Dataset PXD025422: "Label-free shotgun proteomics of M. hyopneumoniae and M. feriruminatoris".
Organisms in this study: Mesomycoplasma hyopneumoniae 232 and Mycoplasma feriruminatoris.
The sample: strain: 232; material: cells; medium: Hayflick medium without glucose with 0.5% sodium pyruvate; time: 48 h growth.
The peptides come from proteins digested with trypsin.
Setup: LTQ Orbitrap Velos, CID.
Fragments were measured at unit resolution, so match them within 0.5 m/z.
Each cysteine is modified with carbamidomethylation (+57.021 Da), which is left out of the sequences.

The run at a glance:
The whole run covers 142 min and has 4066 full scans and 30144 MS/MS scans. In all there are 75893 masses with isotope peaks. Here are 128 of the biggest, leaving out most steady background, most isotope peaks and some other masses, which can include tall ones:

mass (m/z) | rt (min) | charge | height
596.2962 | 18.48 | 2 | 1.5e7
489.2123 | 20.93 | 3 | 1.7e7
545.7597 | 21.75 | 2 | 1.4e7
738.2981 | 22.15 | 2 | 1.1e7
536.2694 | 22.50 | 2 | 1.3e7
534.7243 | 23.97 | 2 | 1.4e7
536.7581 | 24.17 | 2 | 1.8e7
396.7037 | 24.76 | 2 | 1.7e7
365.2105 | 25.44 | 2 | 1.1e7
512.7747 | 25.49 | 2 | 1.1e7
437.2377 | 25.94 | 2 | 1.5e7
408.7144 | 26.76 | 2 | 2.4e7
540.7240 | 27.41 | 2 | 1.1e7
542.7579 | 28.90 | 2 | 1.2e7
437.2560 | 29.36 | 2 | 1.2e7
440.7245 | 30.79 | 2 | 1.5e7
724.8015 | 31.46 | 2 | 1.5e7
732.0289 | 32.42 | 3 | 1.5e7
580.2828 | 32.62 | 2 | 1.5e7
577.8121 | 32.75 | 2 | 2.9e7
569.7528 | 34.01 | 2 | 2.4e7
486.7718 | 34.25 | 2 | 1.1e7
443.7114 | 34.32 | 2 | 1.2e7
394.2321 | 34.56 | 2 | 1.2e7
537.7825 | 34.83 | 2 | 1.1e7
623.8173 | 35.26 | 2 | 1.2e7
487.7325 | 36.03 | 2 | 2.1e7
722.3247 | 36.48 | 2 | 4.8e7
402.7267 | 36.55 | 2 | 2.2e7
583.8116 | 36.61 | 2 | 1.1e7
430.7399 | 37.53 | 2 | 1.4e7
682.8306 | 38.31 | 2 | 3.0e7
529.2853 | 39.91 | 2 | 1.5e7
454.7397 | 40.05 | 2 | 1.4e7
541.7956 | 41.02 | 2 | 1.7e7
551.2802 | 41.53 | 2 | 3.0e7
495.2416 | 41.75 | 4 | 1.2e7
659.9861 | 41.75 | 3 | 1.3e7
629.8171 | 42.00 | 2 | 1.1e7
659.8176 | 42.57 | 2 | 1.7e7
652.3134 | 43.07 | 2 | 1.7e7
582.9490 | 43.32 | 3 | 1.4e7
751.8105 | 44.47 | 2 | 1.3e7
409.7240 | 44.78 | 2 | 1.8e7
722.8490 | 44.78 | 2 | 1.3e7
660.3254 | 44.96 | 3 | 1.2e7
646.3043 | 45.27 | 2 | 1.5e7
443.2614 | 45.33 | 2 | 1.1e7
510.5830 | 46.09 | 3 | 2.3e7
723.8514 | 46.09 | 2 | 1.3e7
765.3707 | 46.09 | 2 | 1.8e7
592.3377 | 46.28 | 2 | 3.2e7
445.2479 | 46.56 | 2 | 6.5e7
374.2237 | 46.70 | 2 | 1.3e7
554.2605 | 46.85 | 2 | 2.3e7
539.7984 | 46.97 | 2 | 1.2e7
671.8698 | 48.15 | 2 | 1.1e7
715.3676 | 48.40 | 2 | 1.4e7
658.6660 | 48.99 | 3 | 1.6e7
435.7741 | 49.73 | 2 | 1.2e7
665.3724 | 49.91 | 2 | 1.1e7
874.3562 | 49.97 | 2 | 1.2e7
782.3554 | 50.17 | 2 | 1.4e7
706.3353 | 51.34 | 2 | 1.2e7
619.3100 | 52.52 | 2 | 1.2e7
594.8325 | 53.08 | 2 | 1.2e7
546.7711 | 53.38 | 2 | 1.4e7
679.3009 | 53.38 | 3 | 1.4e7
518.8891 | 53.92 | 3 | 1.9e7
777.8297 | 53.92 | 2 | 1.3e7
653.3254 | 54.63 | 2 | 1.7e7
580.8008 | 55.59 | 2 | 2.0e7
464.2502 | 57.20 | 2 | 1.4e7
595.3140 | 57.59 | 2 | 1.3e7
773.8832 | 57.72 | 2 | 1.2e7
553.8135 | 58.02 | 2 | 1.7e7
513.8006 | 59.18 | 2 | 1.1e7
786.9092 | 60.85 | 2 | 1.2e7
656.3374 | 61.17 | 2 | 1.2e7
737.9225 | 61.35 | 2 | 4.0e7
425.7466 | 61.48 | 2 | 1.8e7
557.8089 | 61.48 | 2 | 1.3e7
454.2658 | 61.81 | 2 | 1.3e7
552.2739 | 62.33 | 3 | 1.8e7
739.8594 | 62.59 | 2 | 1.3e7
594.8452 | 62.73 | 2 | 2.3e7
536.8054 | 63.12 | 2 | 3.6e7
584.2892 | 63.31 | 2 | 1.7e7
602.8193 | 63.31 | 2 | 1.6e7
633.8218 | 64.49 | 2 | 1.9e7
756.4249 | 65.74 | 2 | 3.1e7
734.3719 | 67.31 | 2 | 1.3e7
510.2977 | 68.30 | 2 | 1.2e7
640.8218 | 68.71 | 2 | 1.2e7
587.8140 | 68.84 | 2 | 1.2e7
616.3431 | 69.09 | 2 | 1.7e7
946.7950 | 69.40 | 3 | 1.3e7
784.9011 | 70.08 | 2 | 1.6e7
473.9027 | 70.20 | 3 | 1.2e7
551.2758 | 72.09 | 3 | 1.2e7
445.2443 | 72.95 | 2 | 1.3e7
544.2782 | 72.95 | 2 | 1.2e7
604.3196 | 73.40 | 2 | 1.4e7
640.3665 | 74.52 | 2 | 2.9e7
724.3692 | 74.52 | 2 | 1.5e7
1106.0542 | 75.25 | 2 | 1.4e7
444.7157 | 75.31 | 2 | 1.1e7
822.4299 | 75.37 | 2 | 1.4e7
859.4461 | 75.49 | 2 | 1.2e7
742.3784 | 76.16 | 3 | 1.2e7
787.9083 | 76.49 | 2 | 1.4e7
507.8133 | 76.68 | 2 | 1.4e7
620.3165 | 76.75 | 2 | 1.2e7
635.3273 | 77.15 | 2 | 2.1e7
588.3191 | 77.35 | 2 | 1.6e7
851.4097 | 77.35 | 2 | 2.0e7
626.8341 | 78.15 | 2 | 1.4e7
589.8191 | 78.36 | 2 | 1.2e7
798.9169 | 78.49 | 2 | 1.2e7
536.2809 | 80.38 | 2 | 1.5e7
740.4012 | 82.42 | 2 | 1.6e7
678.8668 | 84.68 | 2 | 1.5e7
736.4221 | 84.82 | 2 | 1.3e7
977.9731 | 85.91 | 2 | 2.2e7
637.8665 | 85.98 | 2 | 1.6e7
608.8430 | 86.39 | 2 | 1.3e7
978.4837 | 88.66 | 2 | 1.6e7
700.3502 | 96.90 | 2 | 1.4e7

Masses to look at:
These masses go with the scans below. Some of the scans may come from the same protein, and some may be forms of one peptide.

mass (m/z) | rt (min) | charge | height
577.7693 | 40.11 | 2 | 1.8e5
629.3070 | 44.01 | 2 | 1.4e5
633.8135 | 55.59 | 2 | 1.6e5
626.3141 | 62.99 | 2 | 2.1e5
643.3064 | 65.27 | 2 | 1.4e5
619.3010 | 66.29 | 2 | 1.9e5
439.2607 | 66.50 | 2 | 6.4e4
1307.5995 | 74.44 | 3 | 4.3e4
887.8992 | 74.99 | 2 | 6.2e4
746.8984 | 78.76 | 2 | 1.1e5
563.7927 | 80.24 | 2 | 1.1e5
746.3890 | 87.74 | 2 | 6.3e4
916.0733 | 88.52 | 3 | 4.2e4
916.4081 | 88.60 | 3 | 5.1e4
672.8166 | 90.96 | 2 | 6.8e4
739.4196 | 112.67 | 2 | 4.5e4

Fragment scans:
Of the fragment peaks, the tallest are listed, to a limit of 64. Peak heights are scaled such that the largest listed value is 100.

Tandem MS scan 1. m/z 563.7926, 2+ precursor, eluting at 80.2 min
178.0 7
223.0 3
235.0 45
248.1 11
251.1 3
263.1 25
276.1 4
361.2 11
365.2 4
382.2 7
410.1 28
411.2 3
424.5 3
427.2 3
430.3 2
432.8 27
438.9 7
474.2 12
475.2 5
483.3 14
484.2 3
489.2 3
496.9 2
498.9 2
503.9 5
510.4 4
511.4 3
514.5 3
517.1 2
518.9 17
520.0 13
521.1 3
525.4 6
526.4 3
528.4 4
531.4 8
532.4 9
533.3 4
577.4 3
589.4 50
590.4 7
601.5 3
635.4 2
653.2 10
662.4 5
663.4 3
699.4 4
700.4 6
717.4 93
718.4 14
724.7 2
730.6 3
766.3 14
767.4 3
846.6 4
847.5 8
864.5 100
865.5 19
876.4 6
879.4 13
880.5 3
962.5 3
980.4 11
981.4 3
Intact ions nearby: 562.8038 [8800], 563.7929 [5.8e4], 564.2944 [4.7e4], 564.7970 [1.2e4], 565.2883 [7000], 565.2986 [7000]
Annotation: 248.1 [y2+ +TK], 361.2 [y3+ +L], 474.2 [y4+ +I], 717.4 [y6+ +NE], 864.5 [y7+ +F], 432.8 [y7++], 263.1 [b2+ +DF], 410.1 [b3+ +F], 653.2 [b5+ +NE], 766.3 [b6+ +I], 879.4 [b7+ +L], 980.4 [b8+ +T], 699.4 [y6-H2O+], 700.4 [y6-NH3+], 847.5 [y7-NH3+], 962.5 [b8-H2O+], 235.0 [a2+], 382.2 [a3+], 411.2 [b3+ 13C], 475.2 [y4+ 13C], 718.4 [y6+ 13C], 767.4 [b6+ 13C], 865.5 [y7+ 13C], 880.5 [b7+ 13C], 981.4 [b8+ 13C]
ID: DFFNEILTK (0.99)
Protein: Ribonuclease R (rnr, Q602B2, Mesomycoplasma hyopneumoniae)

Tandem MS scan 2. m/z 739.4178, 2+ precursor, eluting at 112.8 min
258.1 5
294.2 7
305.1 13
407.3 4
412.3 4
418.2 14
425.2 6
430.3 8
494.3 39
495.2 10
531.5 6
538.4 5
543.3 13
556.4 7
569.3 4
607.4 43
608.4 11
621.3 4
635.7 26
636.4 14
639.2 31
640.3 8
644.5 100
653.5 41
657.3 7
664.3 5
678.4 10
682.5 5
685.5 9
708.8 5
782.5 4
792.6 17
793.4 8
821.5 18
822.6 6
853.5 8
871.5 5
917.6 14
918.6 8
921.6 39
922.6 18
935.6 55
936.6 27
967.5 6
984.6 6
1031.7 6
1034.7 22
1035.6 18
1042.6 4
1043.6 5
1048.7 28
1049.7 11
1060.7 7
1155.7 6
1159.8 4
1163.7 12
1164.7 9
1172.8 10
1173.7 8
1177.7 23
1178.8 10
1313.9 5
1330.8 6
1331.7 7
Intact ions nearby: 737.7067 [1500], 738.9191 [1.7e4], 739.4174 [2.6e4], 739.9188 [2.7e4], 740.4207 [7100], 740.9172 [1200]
Annotation: 294.2 [y2+ +FK], 407.3 [y3+ +L], 494.3 [y4+ +S], 607.4 [y5+ +L], 821.5 [y7+ +TI], 935.6 [y8+ +N], 1048.7 [y9+ +L], 1177.7 [y10+ +E], 653.5 [y11++ +Q], 430.3 [b4+], 543.3 [b5+ +L], 657.3 [b6+ +N], 871.5 [b8+ +TI], 984.6 [b9+ +L], 1331.7 [b12+ +SLF], 917.6 [y8-H2O+], 1031.7 [y9-NH3+], 1159.8 [y10-H2O+], 644.5 [y11-H2O++], 412.3 [b4-H2O+], 853.5 [b8-H2O+], 967.5 [b9-NH3+], 1043.6 [a10+], 495.2 [y4+ 13C], 608.4 [y5+ 13C], 822.6 [y7+ 13C], 918.6 [y8-H2O+ 13C], 936.6 [y8+ 13C], 1049.7 [y9+ 13C], 1178.8 [y10+ 13C]
ID: TAQELNTILSLFK (0.99)
Protein: Ribonuclease R (rnr, Q602B2, Mesomycoplasma hyopneumoniae)

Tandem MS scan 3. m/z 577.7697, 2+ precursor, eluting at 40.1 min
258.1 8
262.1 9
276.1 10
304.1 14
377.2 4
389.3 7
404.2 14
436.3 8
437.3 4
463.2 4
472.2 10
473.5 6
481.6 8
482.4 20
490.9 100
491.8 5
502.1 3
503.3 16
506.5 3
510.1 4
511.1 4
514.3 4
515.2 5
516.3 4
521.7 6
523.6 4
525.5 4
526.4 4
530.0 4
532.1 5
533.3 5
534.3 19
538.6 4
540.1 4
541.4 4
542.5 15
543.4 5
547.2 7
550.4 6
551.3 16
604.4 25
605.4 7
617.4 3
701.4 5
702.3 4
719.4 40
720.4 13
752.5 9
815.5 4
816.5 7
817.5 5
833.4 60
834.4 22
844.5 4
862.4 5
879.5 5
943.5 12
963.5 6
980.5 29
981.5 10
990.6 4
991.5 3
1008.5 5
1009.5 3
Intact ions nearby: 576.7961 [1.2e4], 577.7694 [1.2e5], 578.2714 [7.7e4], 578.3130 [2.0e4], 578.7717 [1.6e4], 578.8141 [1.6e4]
Annotation: 276.1 [y2+ +EK], 389.3 [y3+ +L], 503.3 [y4+ +N], 604.4 [y5+ +T], 719.4 [y6+ +D], 833.4 [y7+ +N], 980.5 [y8+ +F], 490.9 [y8++], 534.3 [y9++ +S], 436.3 [b4+], 551.3 [b5+ +D], 879.5 [b8+ +TNL], 1008.5 [b9+ +E], 701.4 [y6-H2O+], 815.5 [y7-H2O+], 963.5 [y8-NH3+], 304.1 [b3-H2O+], 862.4 [b8-NH3+], 605.4 [y5+ 13C], 720.4 [y6+ 13C], 834.4 [y7+ 13C], 981.5 [y8+ 13C], 1009.5 [b9+ 13C]
ID: SSFNDTNLEK (0.99)
Protein: Ribonuclease R (rnr, Q602B2, Mesomycoplasma hyopneumoniae)

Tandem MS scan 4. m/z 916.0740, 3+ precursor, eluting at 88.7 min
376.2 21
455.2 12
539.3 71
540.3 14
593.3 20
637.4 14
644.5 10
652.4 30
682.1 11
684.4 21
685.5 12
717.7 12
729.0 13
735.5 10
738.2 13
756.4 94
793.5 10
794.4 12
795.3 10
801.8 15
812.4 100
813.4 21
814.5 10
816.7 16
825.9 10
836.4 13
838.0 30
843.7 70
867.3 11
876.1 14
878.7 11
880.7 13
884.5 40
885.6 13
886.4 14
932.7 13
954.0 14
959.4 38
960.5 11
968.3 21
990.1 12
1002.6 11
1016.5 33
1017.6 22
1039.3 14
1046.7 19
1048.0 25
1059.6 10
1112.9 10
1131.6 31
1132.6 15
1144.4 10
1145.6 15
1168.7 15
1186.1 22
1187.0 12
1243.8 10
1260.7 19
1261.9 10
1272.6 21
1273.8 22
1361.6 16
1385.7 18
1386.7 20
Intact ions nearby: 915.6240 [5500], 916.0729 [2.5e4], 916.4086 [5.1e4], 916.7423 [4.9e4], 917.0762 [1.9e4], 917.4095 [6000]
Annotation: 376.2 [y3+ +NSR], 539.3 [y4+ +Y], 652.4 [y5+ +I], 812.4 [y6+ +C], 959.4 [y7+ +F], 1016.5 [y8+ +G], 1131.6 [y9+ +D], 1260.7 [y10+ +E], 1361.6 [y11+ +T], 738.2 [y12++ +L], 1046.7 [y17++], 1273.8 [y21++], 884.5 [b8+], 1272.6 [b11+ +PYQ], 1385.7 [b12+ +L], 968.3 [b17++], 1048.0 [b18++ +C], 1186.1 [b20++ +IY], 684.4 [b12-H2O++], 540.3 [y4+ 13C], 813.4 [y6+ 13C], 885.6 [b8+ 13C], 960.5 [y7+ 13C], 1017.6 [y8+ 13C], 1132.6 [y9+ 13C], 1261.9 [y10+ 13C]
ID: SLPNNENDPYQLTEDGFCIYNSR (0.99)
Protein: Ribonuclease R (rnr, Q602B2, Mesomycoplasma hyopneumoniae)

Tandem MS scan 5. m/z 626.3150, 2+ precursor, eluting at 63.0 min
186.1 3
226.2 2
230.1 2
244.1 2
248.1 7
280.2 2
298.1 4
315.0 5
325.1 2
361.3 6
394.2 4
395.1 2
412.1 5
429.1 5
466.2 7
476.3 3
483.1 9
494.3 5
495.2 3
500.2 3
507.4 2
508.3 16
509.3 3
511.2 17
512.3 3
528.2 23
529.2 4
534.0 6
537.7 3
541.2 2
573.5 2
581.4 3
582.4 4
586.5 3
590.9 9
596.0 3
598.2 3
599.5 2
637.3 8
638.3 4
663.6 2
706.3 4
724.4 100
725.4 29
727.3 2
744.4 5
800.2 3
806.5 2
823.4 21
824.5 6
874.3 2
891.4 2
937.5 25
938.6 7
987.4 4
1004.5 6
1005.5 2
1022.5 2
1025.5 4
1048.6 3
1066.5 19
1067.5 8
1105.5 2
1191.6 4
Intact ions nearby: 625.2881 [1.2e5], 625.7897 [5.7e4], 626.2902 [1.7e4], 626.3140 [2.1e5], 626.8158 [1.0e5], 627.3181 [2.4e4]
Annotation: 248.1 [y2+ +TK], 361.3 [y3+ +L], 508.3 [y4+ +F], 637.3 [y5+ +E], 724.4 [y6+ +S], 823.4 [y7+ +V], 937.5 [y8+ +N], 1066.5 [y9+ +E], 590.9 [y10++ +N], 186.1 [b2+ +AN], 315.0 [b3+ +E], 429.1 [b4+ +N], 528.2 [b5+ +V], 744.4 [b7+ +SE], 891.4 [b8+ +F], 1004.5 [b9+ +L], 1105.5 [b10+ +T], 230.1 [y2-H2O+], 706.3 [y6-H2O+], 806.5 [y7-NH3+], 1048.6 [y9-H2O+], 298.1 [b3-NH3+], 412.1 [b4-NH3+], 511.2 [b5-NH3+], 598.2 [b6-NH3+], 727.3 [b7-NH3+], 874.3 [b8-NH3+], 987.4 [b9-NH3+], 500.2 [a5+], 509.3 [y4+ 13C], 512.3 [b5-NH3+ 13C], 529.2 [b5+ 13C], 638.3 [y5+ 13C], 725.4 [y6+ 13C], 824.5 [y7+ 13C], 938.6 [y8+ 13C], 1005.5 [b9+ 13C], 1067.5 [y9+ 13C]
ID: ANENVSEFLTK (0.99)
Protein: Ribonuclease R (rnr, Q602B2, Mesomycoplasma hyopneumoniae)

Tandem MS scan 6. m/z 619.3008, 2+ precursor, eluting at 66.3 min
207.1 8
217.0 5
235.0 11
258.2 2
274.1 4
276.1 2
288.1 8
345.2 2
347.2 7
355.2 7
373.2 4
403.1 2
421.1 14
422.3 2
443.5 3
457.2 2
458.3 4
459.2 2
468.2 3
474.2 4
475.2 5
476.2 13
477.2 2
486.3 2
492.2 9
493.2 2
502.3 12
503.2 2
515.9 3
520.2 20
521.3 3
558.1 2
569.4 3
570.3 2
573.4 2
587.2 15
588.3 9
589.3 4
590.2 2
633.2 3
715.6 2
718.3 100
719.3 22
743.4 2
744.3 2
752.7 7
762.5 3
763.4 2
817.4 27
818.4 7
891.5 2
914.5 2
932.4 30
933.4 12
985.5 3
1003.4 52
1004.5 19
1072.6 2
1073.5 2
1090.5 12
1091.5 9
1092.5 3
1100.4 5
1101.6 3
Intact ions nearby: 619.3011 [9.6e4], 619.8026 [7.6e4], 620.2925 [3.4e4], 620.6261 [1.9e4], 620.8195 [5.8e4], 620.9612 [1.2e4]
Annotation: 276.1 [y2+ +EK], 347.2 [y3+ +A], 476.2 [y4+ +E], 718.3 [y6+ +LE], 817.4 [y7+ +V], 932.4 [y8+ +D], 1003.4 [y9+ +A], 1090.5 [y10+ +S], 235.0 [b2+ +FS], 421.1 [b4+ +AD], 520.2 [b5+ +V], 633.2 [b6+ +L], 762.5 [b7+ +E], 891.5 [b8+ +E], 587.2 [y5-H2O+], 914.5 [y8-H2O+], 985.5 [y9-H2O+], 217.0 [b2-H2O+], 288.1 [b3-H2O+], 403.1 [b4-H2O+], 744.3 [b7-H2O+], 207.1 [a2+], 492.2 [a5+], 502.3 [y9++ or b5-H2O+], 422.3 [b4+ 13C], 477.2 [y4+ 13C], 521.3 [b5+ 13C], 719.3 [y6+ 13C], 818.4 [y7+ 13C], 933.4 [y8+ 13C], 1004.5 [y9+ 13C]
ID: FSADVLEEAEK (0.99)
Protein: Ribonuclease R (rnr, Q602B2, Mesomycoplasma hyopneumoniae)

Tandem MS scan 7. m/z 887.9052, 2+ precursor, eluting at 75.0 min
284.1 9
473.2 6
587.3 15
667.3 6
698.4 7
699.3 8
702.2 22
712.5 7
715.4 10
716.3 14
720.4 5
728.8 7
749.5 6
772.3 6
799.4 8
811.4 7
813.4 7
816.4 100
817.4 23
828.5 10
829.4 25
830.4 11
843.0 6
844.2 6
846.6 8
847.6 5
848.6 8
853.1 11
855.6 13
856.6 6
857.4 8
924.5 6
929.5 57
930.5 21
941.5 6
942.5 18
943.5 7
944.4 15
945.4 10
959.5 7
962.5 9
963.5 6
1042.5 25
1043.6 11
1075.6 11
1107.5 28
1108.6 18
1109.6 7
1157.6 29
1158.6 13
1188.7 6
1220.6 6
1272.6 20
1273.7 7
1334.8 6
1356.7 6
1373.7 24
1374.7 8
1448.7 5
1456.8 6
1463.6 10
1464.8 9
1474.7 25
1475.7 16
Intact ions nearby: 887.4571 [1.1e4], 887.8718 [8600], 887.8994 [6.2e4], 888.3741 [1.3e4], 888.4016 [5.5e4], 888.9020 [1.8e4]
Annotation: 473.2 [y3+ +YYK], 587.3 [y4+ +N], 702.2 [y5+ +D], 816.4 [y6+ +N], 929.5 [y7+ +I], 1042.5 [y8+ +L], 1157.6 [y9+ +D], 1272.6 [y10+ +D], 1373.7 [y11+ +T], 1474.7 [y12+ +T], 959.5 [b8+], 1188.7 [b10+ +ND], 799.4 [y6-NH3+], 1356.7 [y11-NH3+], 1456.8 [y12-H2O+], 728.8 [y12-H2O++], 284.1 [b2-NH3+], 715.4 [b6-H2O+], 716.3 [b6-NH3+], 829.4 [b7-NH3+], 941.5 [b8-H2O+], 942.5 [b8-NH3+], 1448.7 [b12-NH3+], 817.4 [y6+ 13C], 830.4 [b7-NH3+ 13C], 930.5 [y7+ 13C], 943.5 [b8-NH3+ 13C], 1043.6 [y8+ 13C], 1158.6 [y9+ 13C], 1273.7 [y10+ 13C], 1374.7 [y11+ 13C], 1475.7 [y12+ 13C]
ID: WNTTDDLINDNYYK (0.90)
Protein: Ribonuclease R (rnr, Q602B2, Mesomycoplasma hyopneumoniae)

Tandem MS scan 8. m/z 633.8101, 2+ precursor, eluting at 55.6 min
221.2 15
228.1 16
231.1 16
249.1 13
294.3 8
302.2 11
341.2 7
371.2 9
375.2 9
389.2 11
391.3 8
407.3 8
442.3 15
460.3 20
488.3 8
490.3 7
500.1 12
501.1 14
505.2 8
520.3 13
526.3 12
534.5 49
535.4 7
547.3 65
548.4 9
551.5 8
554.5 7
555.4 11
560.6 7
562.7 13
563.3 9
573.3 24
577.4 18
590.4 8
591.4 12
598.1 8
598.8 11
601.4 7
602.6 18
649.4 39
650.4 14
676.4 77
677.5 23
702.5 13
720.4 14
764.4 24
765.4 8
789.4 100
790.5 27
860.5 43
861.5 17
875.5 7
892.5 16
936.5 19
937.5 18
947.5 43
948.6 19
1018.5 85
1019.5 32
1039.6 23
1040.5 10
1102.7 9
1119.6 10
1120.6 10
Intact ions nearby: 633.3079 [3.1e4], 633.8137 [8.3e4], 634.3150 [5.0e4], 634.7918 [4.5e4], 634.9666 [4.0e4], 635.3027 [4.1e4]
Annotation: 375.2 [y3+ +EVK], 490.3 [y4+ +D], 547.3 [y5+ +G], 676.4 [y6+ +E], 789.4 [y7+ +L], 860.5 [y8+ +A], 947.5 [y9+ +S], 1018.5 [y10+ +A], 1119.6 [y11+ +T], 560.6 [y11++], 249.1 [b2+ +FT], 407.3 [b4+ +AS], 591.4 [b6+ +AL], 720.4 [b7+ +E], 892.5 [b9+ +GD], 1120.6 [b11+ +EV], 231.1 [b2-H2O+], 302.2 [b3-H2O+], 389.2 [b4-H2O+], 460.3 [b5-H2O+], 573.3 [b6-H2O+], 702.5 [b7-H2O+], 875.5 [b9-NH3+], 221.2 [a2+], 563.3 [a6+], 548.4 [y5+ 13C], 677.5 [y6+ 13C], 790.5 [y7+ 13C], 861.5 [y8+ 13C], 948.6 [y9+ 13C], 1019.5 [y10+ 13C]
ID: FTASALEGDEVK (0.90)
Protein: Ribonuclease R (rnr, Q602B2, Mesomycoplasma hyopneumoniae)

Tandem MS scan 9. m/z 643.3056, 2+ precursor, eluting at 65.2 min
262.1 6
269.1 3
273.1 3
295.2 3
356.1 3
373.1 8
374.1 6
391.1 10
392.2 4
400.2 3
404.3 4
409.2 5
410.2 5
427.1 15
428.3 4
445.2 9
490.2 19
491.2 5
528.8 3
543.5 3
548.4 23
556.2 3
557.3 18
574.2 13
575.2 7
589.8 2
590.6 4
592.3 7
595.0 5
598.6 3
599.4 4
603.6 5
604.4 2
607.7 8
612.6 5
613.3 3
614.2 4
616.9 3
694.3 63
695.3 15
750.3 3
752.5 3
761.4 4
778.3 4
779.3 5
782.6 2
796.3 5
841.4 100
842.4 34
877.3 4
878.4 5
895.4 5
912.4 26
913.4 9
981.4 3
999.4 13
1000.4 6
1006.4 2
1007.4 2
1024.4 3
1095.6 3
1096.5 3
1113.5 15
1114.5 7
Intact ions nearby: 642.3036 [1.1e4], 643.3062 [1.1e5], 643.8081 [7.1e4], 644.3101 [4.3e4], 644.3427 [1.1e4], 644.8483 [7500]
Annotation: 262.1 [y2+ +DK], 391.1 [y3+ +E], 490.2 [y4+ +V], 694.3 [y6+ +GF], 841.4 [y7+ +F], 912.4 [y8+ +A], 999.4 [y9+ +S], 1113.5 [y10+ +N], 557.3 [y10++], 445.2 [b5+], 592.3 [b6+ +F], 796.3 [b8+ +GF], 1024.4 [b10+ +VE], 373.1 [y3-H2O+], 981.4 [y9-H2O+], 1095.6 [y10-H2O+], 1096.5 [y10-NH3+], 548.4 [y10-H2O++], 269.1 [b3-H2O+], 356.1 [b4-H2O+], 427.1 [b5-H2O+], 574.2 [b6-H2O+], 778.3 [b8-H2O+], 779.3 [b8-NH3+], 877.3 [b9-H2O+], 878.4 [b9-NH3+], 1006.4 [b10-H2O+], 491.2 [y4+ 13C], 695.3 [y6+ 13C], 842.4 [y7+ 13C], 913.4 [y8+ 13C], 1000.4 [y9+ 13C], 1114.5 [y10+ 13C]
ID: ATNSAFGFVEDK (0.99)
Protein: Ribonuclease R (rnr, Q602B2, Mesomycoplasma hyopneumoniae)

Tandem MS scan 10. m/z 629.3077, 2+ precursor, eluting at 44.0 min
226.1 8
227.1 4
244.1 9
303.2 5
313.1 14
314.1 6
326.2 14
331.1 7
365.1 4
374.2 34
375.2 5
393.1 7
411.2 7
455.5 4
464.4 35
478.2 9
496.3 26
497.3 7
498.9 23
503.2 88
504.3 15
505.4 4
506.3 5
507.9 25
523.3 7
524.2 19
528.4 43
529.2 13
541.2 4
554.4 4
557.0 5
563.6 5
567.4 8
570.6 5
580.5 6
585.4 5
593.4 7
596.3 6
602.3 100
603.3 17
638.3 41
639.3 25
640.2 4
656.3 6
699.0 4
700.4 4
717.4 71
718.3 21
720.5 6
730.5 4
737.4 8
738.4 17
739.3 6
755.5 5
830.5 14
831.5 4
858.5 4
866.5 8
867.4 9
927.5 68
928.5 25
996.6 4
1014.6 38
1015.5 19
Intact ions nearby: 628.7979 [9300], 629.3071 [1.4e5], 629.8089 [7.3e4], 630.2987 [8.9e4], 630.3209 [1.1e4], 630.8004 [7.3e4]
Annotation: 374.2 [y3+ +AQR], 503.2 [y4+ +E], 602.3 [y5+ +V], 717.4 [y6+ +D], 830.5 [y7+ +I], 927.5 [y8+ +P], 464.4 [y8++], 1014.6 [y9+ +S], 507.9 [y9++], 244.1 [b2+ +QD], 331.1 [b3+ +S], 541.2 [b5+ +PI], 656.3 [b6+ +D], 755.5 [b7+ +V], 585.4 [y5-NH3+], 700.4 [y6-NH3+], 996.6 [y9-H2O+], 498.9 [y9-H2O++], 226.1 [b2-H2O+], 313.1 [b3-H2O+], 411.2 [b4-NH3+], 523.3 [b5-H2O+], 524.2 [b5-NH3+], 638.3 [b6-H2O+], 737.4 [b7-H2O+], 738.4 [b7-NH3+], 866.5 [b8-H2O+], 867.4 [b8-NH3+], 375.2 [y3+ 13C], 504.3 [y4+ 13C], 603.3 [y5+ 13C], 718.3 [y6+ 13C], 739.3 [b7-NH3+ 13C], 831.5 [y7+ 13C], 928.5 [y8+ 13C], 1015.5 [y9+ 13C]
ID: QDSPIDVEAQR (0.99)
Protein: Ribonuclease R (rnr, Q602B2, Mesomycoplasma hyopneumoniae)

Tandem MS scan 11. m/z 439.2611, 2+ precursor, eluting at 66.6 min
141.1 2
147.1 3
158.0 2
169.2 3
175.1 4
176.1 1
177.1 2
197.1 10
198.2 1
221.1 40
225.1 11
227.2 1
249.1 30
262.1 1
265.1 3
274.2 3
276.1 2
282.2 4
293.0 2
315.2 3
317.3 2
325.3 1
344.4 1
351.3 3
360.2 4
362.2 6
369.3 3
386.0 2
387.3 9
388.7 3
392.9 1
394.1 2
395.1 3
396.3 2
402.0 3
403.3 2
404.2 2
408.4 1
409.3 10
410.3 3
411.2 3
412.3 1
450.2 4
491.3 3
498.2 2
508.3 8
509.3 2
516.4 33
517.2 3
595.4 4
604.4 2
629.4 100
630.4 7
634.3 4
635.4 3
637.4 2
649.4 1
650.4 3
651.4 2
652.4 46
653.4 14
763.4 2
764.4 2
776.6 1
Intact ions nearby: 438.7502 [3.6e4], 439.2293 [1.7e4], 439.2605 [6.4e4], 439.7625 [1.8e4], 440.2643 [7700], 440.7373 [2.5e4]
Annotation: 175.1 [y1+ +R], 274.2 [y2+ +V], 387.3 [y3+ +I], 516.4 [y4+ +E], 629.4 [y5+ +I], 315.2 [y5++], 388.7 [y6++ +F], 249.1 [b2+ +TF], 362.2 [b3+ +I], 491.3 [b4+ +E], 369.3 [y3-H2O+], 221.1 [a2+], 517.2 [y4+ 13C], 630.4 [y5+ 13C]
ID: TFIEIVR (0.99)
Protein: Ribonuclease R (rnr, Q602B2, Mesomycoplasma hyopneumoniae)

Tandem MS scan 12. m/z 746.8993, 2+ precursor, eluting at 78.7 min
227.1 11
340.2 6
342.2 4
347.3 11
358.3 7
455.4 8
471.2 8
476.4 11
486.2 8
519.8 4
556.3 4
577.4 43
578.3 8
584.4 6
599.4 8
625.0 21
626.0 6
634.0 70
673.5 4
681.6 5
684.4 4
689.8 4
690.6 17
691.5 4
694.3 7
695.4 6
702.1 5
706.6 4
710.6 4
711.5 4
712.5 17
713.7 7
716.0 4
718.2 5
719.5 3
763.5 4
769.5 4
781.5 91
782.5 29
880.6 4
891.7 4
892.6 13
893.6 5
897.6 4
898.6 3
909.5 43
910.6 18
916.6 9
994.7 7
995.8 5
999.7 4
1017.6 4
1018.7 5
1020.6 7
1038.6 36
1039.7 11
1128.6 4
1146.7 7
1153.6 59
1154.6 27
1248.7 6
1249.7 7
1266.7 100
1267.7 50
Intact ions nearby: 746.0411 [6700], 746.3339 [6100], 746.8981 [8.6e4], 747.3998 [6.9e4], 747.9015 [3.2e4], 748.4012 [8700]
Annotation: 347.3 [y3+ +SLK], 476.4 [y4+ +E], 577.4 [y5+ +T], 781.5 [y7+ +GF], 909.5 [y8+ +Q], 1038.6 [y9+ +E], 519.8 [y9++], 1153.6 [y10+ +D], 1266.7 [y11+ +L], 634.0 [y11++], 690.6 [y12++ +I], 227.1 [b2+ +II], 340.2 [b3+ +L], 455.4 [b4+ +D], 584.4 [b5+ +E], 712.5 [b6+ +Q], 769.5 [b7+ +G], 916.6 [b8+ +F], 1017.6 [b9+ +T], 1146.7 [b10+ +E], 763.5 [y7-H2O+], 892.6 [y8-NH3+], 1020.6 [y9-H2O+], 1248.7 [y11-H2O+], 1249.7 [y11-NH3+], 625.0 [y11-H2O++], 999.7 [b9-H2O+], 1128.6 [b10-H2O+], 556.3 [a5+], 578.3 [y5+ 13C], 713.7 [b6+ 13C], 782.5 [y7+ 13C], 893.6 [y8-NH3+ 13C], 910.6 [y8+ 13C], 1039.7 [y9+ 13C], 1154.6 [y10+ 13C], 1267.7 [y11+ 13C]
ID: IILDEQGFTESLK (0.99)
Protein: Ribonuclease R (rnr, Q602B2, Mesomycoplasma hyopneumoniae)

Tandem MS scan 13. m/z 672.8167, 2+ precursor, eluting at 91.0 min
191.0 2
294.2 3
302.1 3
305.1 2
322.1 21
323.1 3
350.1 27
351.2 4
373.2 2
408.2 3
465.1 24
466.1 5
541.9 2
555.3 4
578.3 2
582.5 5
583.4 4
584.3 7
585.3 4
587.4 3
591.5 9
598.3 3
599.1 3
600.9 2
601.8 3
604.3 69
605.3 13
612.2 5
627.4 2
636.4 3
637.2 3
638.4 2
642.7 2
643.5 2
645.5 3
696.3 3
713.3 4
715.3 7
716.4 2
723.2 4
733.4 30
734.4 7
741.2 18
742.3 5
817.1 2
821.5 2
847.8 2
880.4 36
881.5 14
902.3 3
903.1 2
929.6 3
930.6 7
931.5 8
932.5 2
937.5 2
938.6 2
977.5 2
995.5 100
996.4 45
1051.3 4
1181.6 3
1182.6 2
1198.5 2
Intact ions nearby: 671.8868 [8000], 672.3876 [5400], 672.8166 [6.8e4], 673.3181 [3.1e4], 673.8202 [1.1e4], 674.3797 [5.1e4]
Annotation: 294.2 [y2+ +FK], 408.2 [y3+ +N], 604.3 [y5+ +PV], 733.4 [y6+ +E], 880.4 [y7+ +F], 995.5 [y8+ +D], 591.5 [y9++ +W], 350.1 [b2+ +YW], 465.1 [b3+ +D], 612.2 [b4+ +F], 741.2 [b5+ +E], 937.5 [b7+ +PV], 1051.3 [b8+ +N], 1198.5 [b9+ +F], 715.3 [y6-H2O+], 977.5 [y8-H2O+], 723.2 [b5-H2O+], 322.1 [a2+], 584.3 [a4+], 713.3 [a5+], 351.2 [b2+ 13C], 466.1 [b3+ 13C], 605.3 [y5+ 13C], 734.4 [y6+ 13C], 742.3 [b5+ 13C], 881.5 [y7+ 13C], 996.4 [y8+ 13C]
ID: YWDFEPVNFK (0.99)
Protein: Ribonuclease R (rnr, Q602B2, Mesomycoplasma hyopneumoniae)

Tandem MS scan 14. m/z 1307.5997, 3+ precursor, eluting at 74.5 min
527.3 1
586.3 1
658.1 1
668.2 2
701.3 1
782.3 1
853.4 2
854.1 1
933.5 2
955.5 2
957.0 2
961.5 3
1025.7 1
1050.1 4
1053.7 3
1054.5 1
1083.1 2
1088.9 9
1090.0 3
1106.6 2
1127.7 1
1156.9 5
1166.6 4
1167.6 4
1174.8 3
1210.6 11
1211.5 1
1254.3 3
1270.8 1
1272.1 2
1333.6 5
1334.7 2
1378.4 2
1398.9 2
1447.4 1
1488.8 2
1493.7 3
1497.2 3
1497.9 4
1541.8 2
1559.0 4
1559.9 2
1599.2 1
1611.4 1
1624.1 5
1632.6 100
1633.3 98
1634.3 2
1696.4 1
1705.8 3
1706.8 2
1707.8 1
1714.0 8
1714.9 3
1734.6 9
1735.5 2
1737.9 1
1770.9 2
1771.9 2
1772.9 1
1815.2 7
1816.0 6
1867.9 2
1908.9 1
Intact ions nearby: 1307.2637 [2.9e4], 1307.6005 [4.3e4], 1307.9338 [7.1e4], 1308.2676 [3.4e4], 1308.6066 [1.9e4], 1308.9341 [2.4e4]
Annotation: no ion series assigned
ID: no confident match

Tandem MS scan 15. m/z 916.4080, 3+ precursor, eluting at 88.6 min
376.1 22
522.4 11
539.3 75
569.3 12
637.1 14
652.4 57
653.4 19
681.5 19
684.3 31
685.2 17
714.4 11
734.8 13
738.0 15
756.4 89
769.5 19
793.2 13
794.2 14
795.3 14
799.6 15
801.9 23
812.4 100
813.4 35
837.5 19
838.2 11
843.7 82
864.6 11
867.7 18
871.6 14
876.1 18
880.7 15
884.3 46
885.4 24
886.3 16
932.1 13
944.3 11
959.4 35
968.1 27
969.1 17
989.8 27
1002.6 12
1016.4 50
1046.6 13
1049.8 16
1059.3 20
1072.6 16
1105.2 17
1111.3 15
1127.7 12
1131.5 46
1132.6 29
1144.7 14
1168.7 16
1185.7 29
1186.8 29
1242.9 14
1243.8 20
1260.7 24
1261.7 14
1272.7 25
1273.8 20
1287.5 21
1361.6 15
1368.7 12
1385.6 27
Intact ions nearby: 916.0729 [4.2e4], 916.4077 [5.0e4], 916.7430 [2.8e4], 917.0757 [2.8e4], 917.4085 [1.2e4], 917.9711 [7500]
Annotation: 376.1 [y3+ +NSR], 539.3 [y4+ +Y], 652.4 [y5+ +I], 812.4 [y6+ +C], 959.4 [y7+ +F], 1016.4 [y8+ +G], 1131.5 [y9+ +D], 1260.7 [y10+ +E], 1361.6 [y11+ +T], 681.5 [y11++], 738.0 [y12++ +L], 801.9 [y13++ +Q], 932.1 [y15++ +PY], 989.8 [y16++ +D], 1046.6 [y17++ +N], 1111.3 [y18++ +E], 769.5 [b7+], 884.3 [b8+ +D], 1272.7 [b11+ +PYQ], 1385.6 [b12+ +L], 968.1 [b17++], 1242.9 [b21++], 684.3 [b12-H2O++], 637.1 [b11++ or b6-H2O+], 653.4 [y5+ 13C], 813.4 [y6+ 13C], 885.4 [b8+ 13C], 1132.6 [y9+ 13C], 1261.7 [y10+ 13C]
ID: SLPNNENDPYQLTEDGFCIYNSR picked at isotope +1 (0.99)
Protein: Ribonuclease R (rnr, Q602B2, Mesomycoplasma hyopneumoniae)

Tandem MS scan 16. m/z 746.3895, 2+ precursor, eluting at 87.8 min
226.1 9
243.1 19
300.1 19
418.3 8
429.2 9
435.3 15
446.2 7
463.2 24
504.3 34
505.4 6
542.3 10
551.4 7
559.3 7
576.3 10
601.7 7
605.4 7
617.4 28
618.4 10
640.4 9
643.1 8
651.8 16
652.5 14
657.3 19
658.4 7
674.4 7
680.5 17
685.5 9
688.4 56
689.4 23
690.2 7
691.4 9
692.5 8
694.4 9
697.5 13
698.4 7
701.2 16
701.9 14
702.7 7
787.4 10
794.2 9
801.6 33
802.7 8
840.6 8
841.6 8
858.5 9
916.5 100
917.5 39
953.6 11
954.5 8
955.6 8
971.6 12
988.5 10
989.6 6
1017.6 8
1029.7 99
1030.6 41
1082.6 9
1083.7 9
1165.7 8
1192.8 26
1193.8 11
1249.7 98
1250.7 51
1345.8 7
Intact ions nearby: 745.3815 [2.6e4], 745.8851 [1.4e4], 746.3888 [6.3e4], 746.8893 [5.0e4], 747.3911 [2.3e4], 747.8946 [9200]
Annotation: 504.3 [y4+], 617.4 [y5+ +I], 688.4 [y6+ +A], 801.6 [y7+ +L], 916.5 [y8+ +D], 1029.7 [y9+ +I], 1192.8 [y10+ +Y], 1249.7 [y11+ +G], 243.1 [b2+ +NQ], 300.1 [b3+ +G], 463.2 [b4+ +Y], 576.3 [b5+ +I], 691.4 [b6+ +D], 988.5 [b9+ +LAI], 1345.8 [b12+ +DEI], 680.5 [y12-H2O++], 226.1 [b2-NH3+], 446.2 [b4-NH3+], 559.3 [b5-NH3+], 674.4 [b6-NH3+], 787.4 [b7-NH3+], 858.5 [b8-NH3+], 971.6 [b9-NH3+], 435.3 [a4+], 505.4 [y4+ 13C], 618.4 [y5+ 13C], 689.4 [y6+ 13C], 802.7 [y7+ 13C], 917.5 [y8+ 13C], 989.6 [b9+ 13C], 1030.6 [y9+ 13C], 1193.8 [y10+ 13C], 1250.7 [y11+ 13C]
ID: NQGYIDLAIDEIK (0.99)
Protein: Ribonuclease R (rnr, Q602B2, Mesomycoplasma hyopneumoniae)

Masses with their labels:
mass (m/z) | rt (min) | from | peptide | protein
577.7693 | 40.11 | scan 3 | SSFNDTNLEK | rnr
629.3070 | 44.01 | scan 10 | QDSPIDVEAQR | rnr
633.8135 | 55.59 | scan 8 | FTASALEGDEVK | rnr
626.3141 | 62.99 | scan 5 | ANENVSEFLTK | rnr
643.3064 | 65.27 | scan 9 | ATNSAFGFVEDK | rnr
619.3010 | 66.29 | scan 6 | FSADVLEEAEK | rnr
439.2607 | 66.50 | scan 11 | TFIEIVR | rnr
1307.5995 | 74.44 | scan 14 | unknown | -
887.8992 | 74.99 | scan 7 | WNTTDDLINDNYYK | rnr
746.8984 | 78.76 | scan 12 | IILDEQGFTESLK | rnr
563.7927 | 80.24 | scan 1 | DFFNEILTK | rnr
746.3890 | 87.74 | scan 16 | NQGYIDLAIDEIK | rnr
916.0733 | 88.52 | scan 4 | SLPNNENDPYQLTEDGFCIYNSR | rnr
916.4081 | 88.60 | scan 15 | SLPNNENDPYQLTEDGFCIYNSR picked at isotope +1 | rnr
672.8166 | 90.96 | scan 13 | YWDFEPVNFK | rnr
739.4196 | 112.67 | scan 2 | TAQELNTILSLFK | rnr

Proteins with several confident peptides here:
- Scans 1, 2, 3, 4, 5, 6, 7, 8, 9, 10, 11, 12, 13, 15 and 16: 14 peptides of Ribonuclease R (rnr, Q602B2, Mesomycoplasma hyopneumoniae). These scans cover residues 18-24, 72-83, 98-109, 147-156, 163-176, 218-228, 288-298, 374-383, 387-399, 401-426, 444-454, 572-580 and 644-666 of its 694 residues.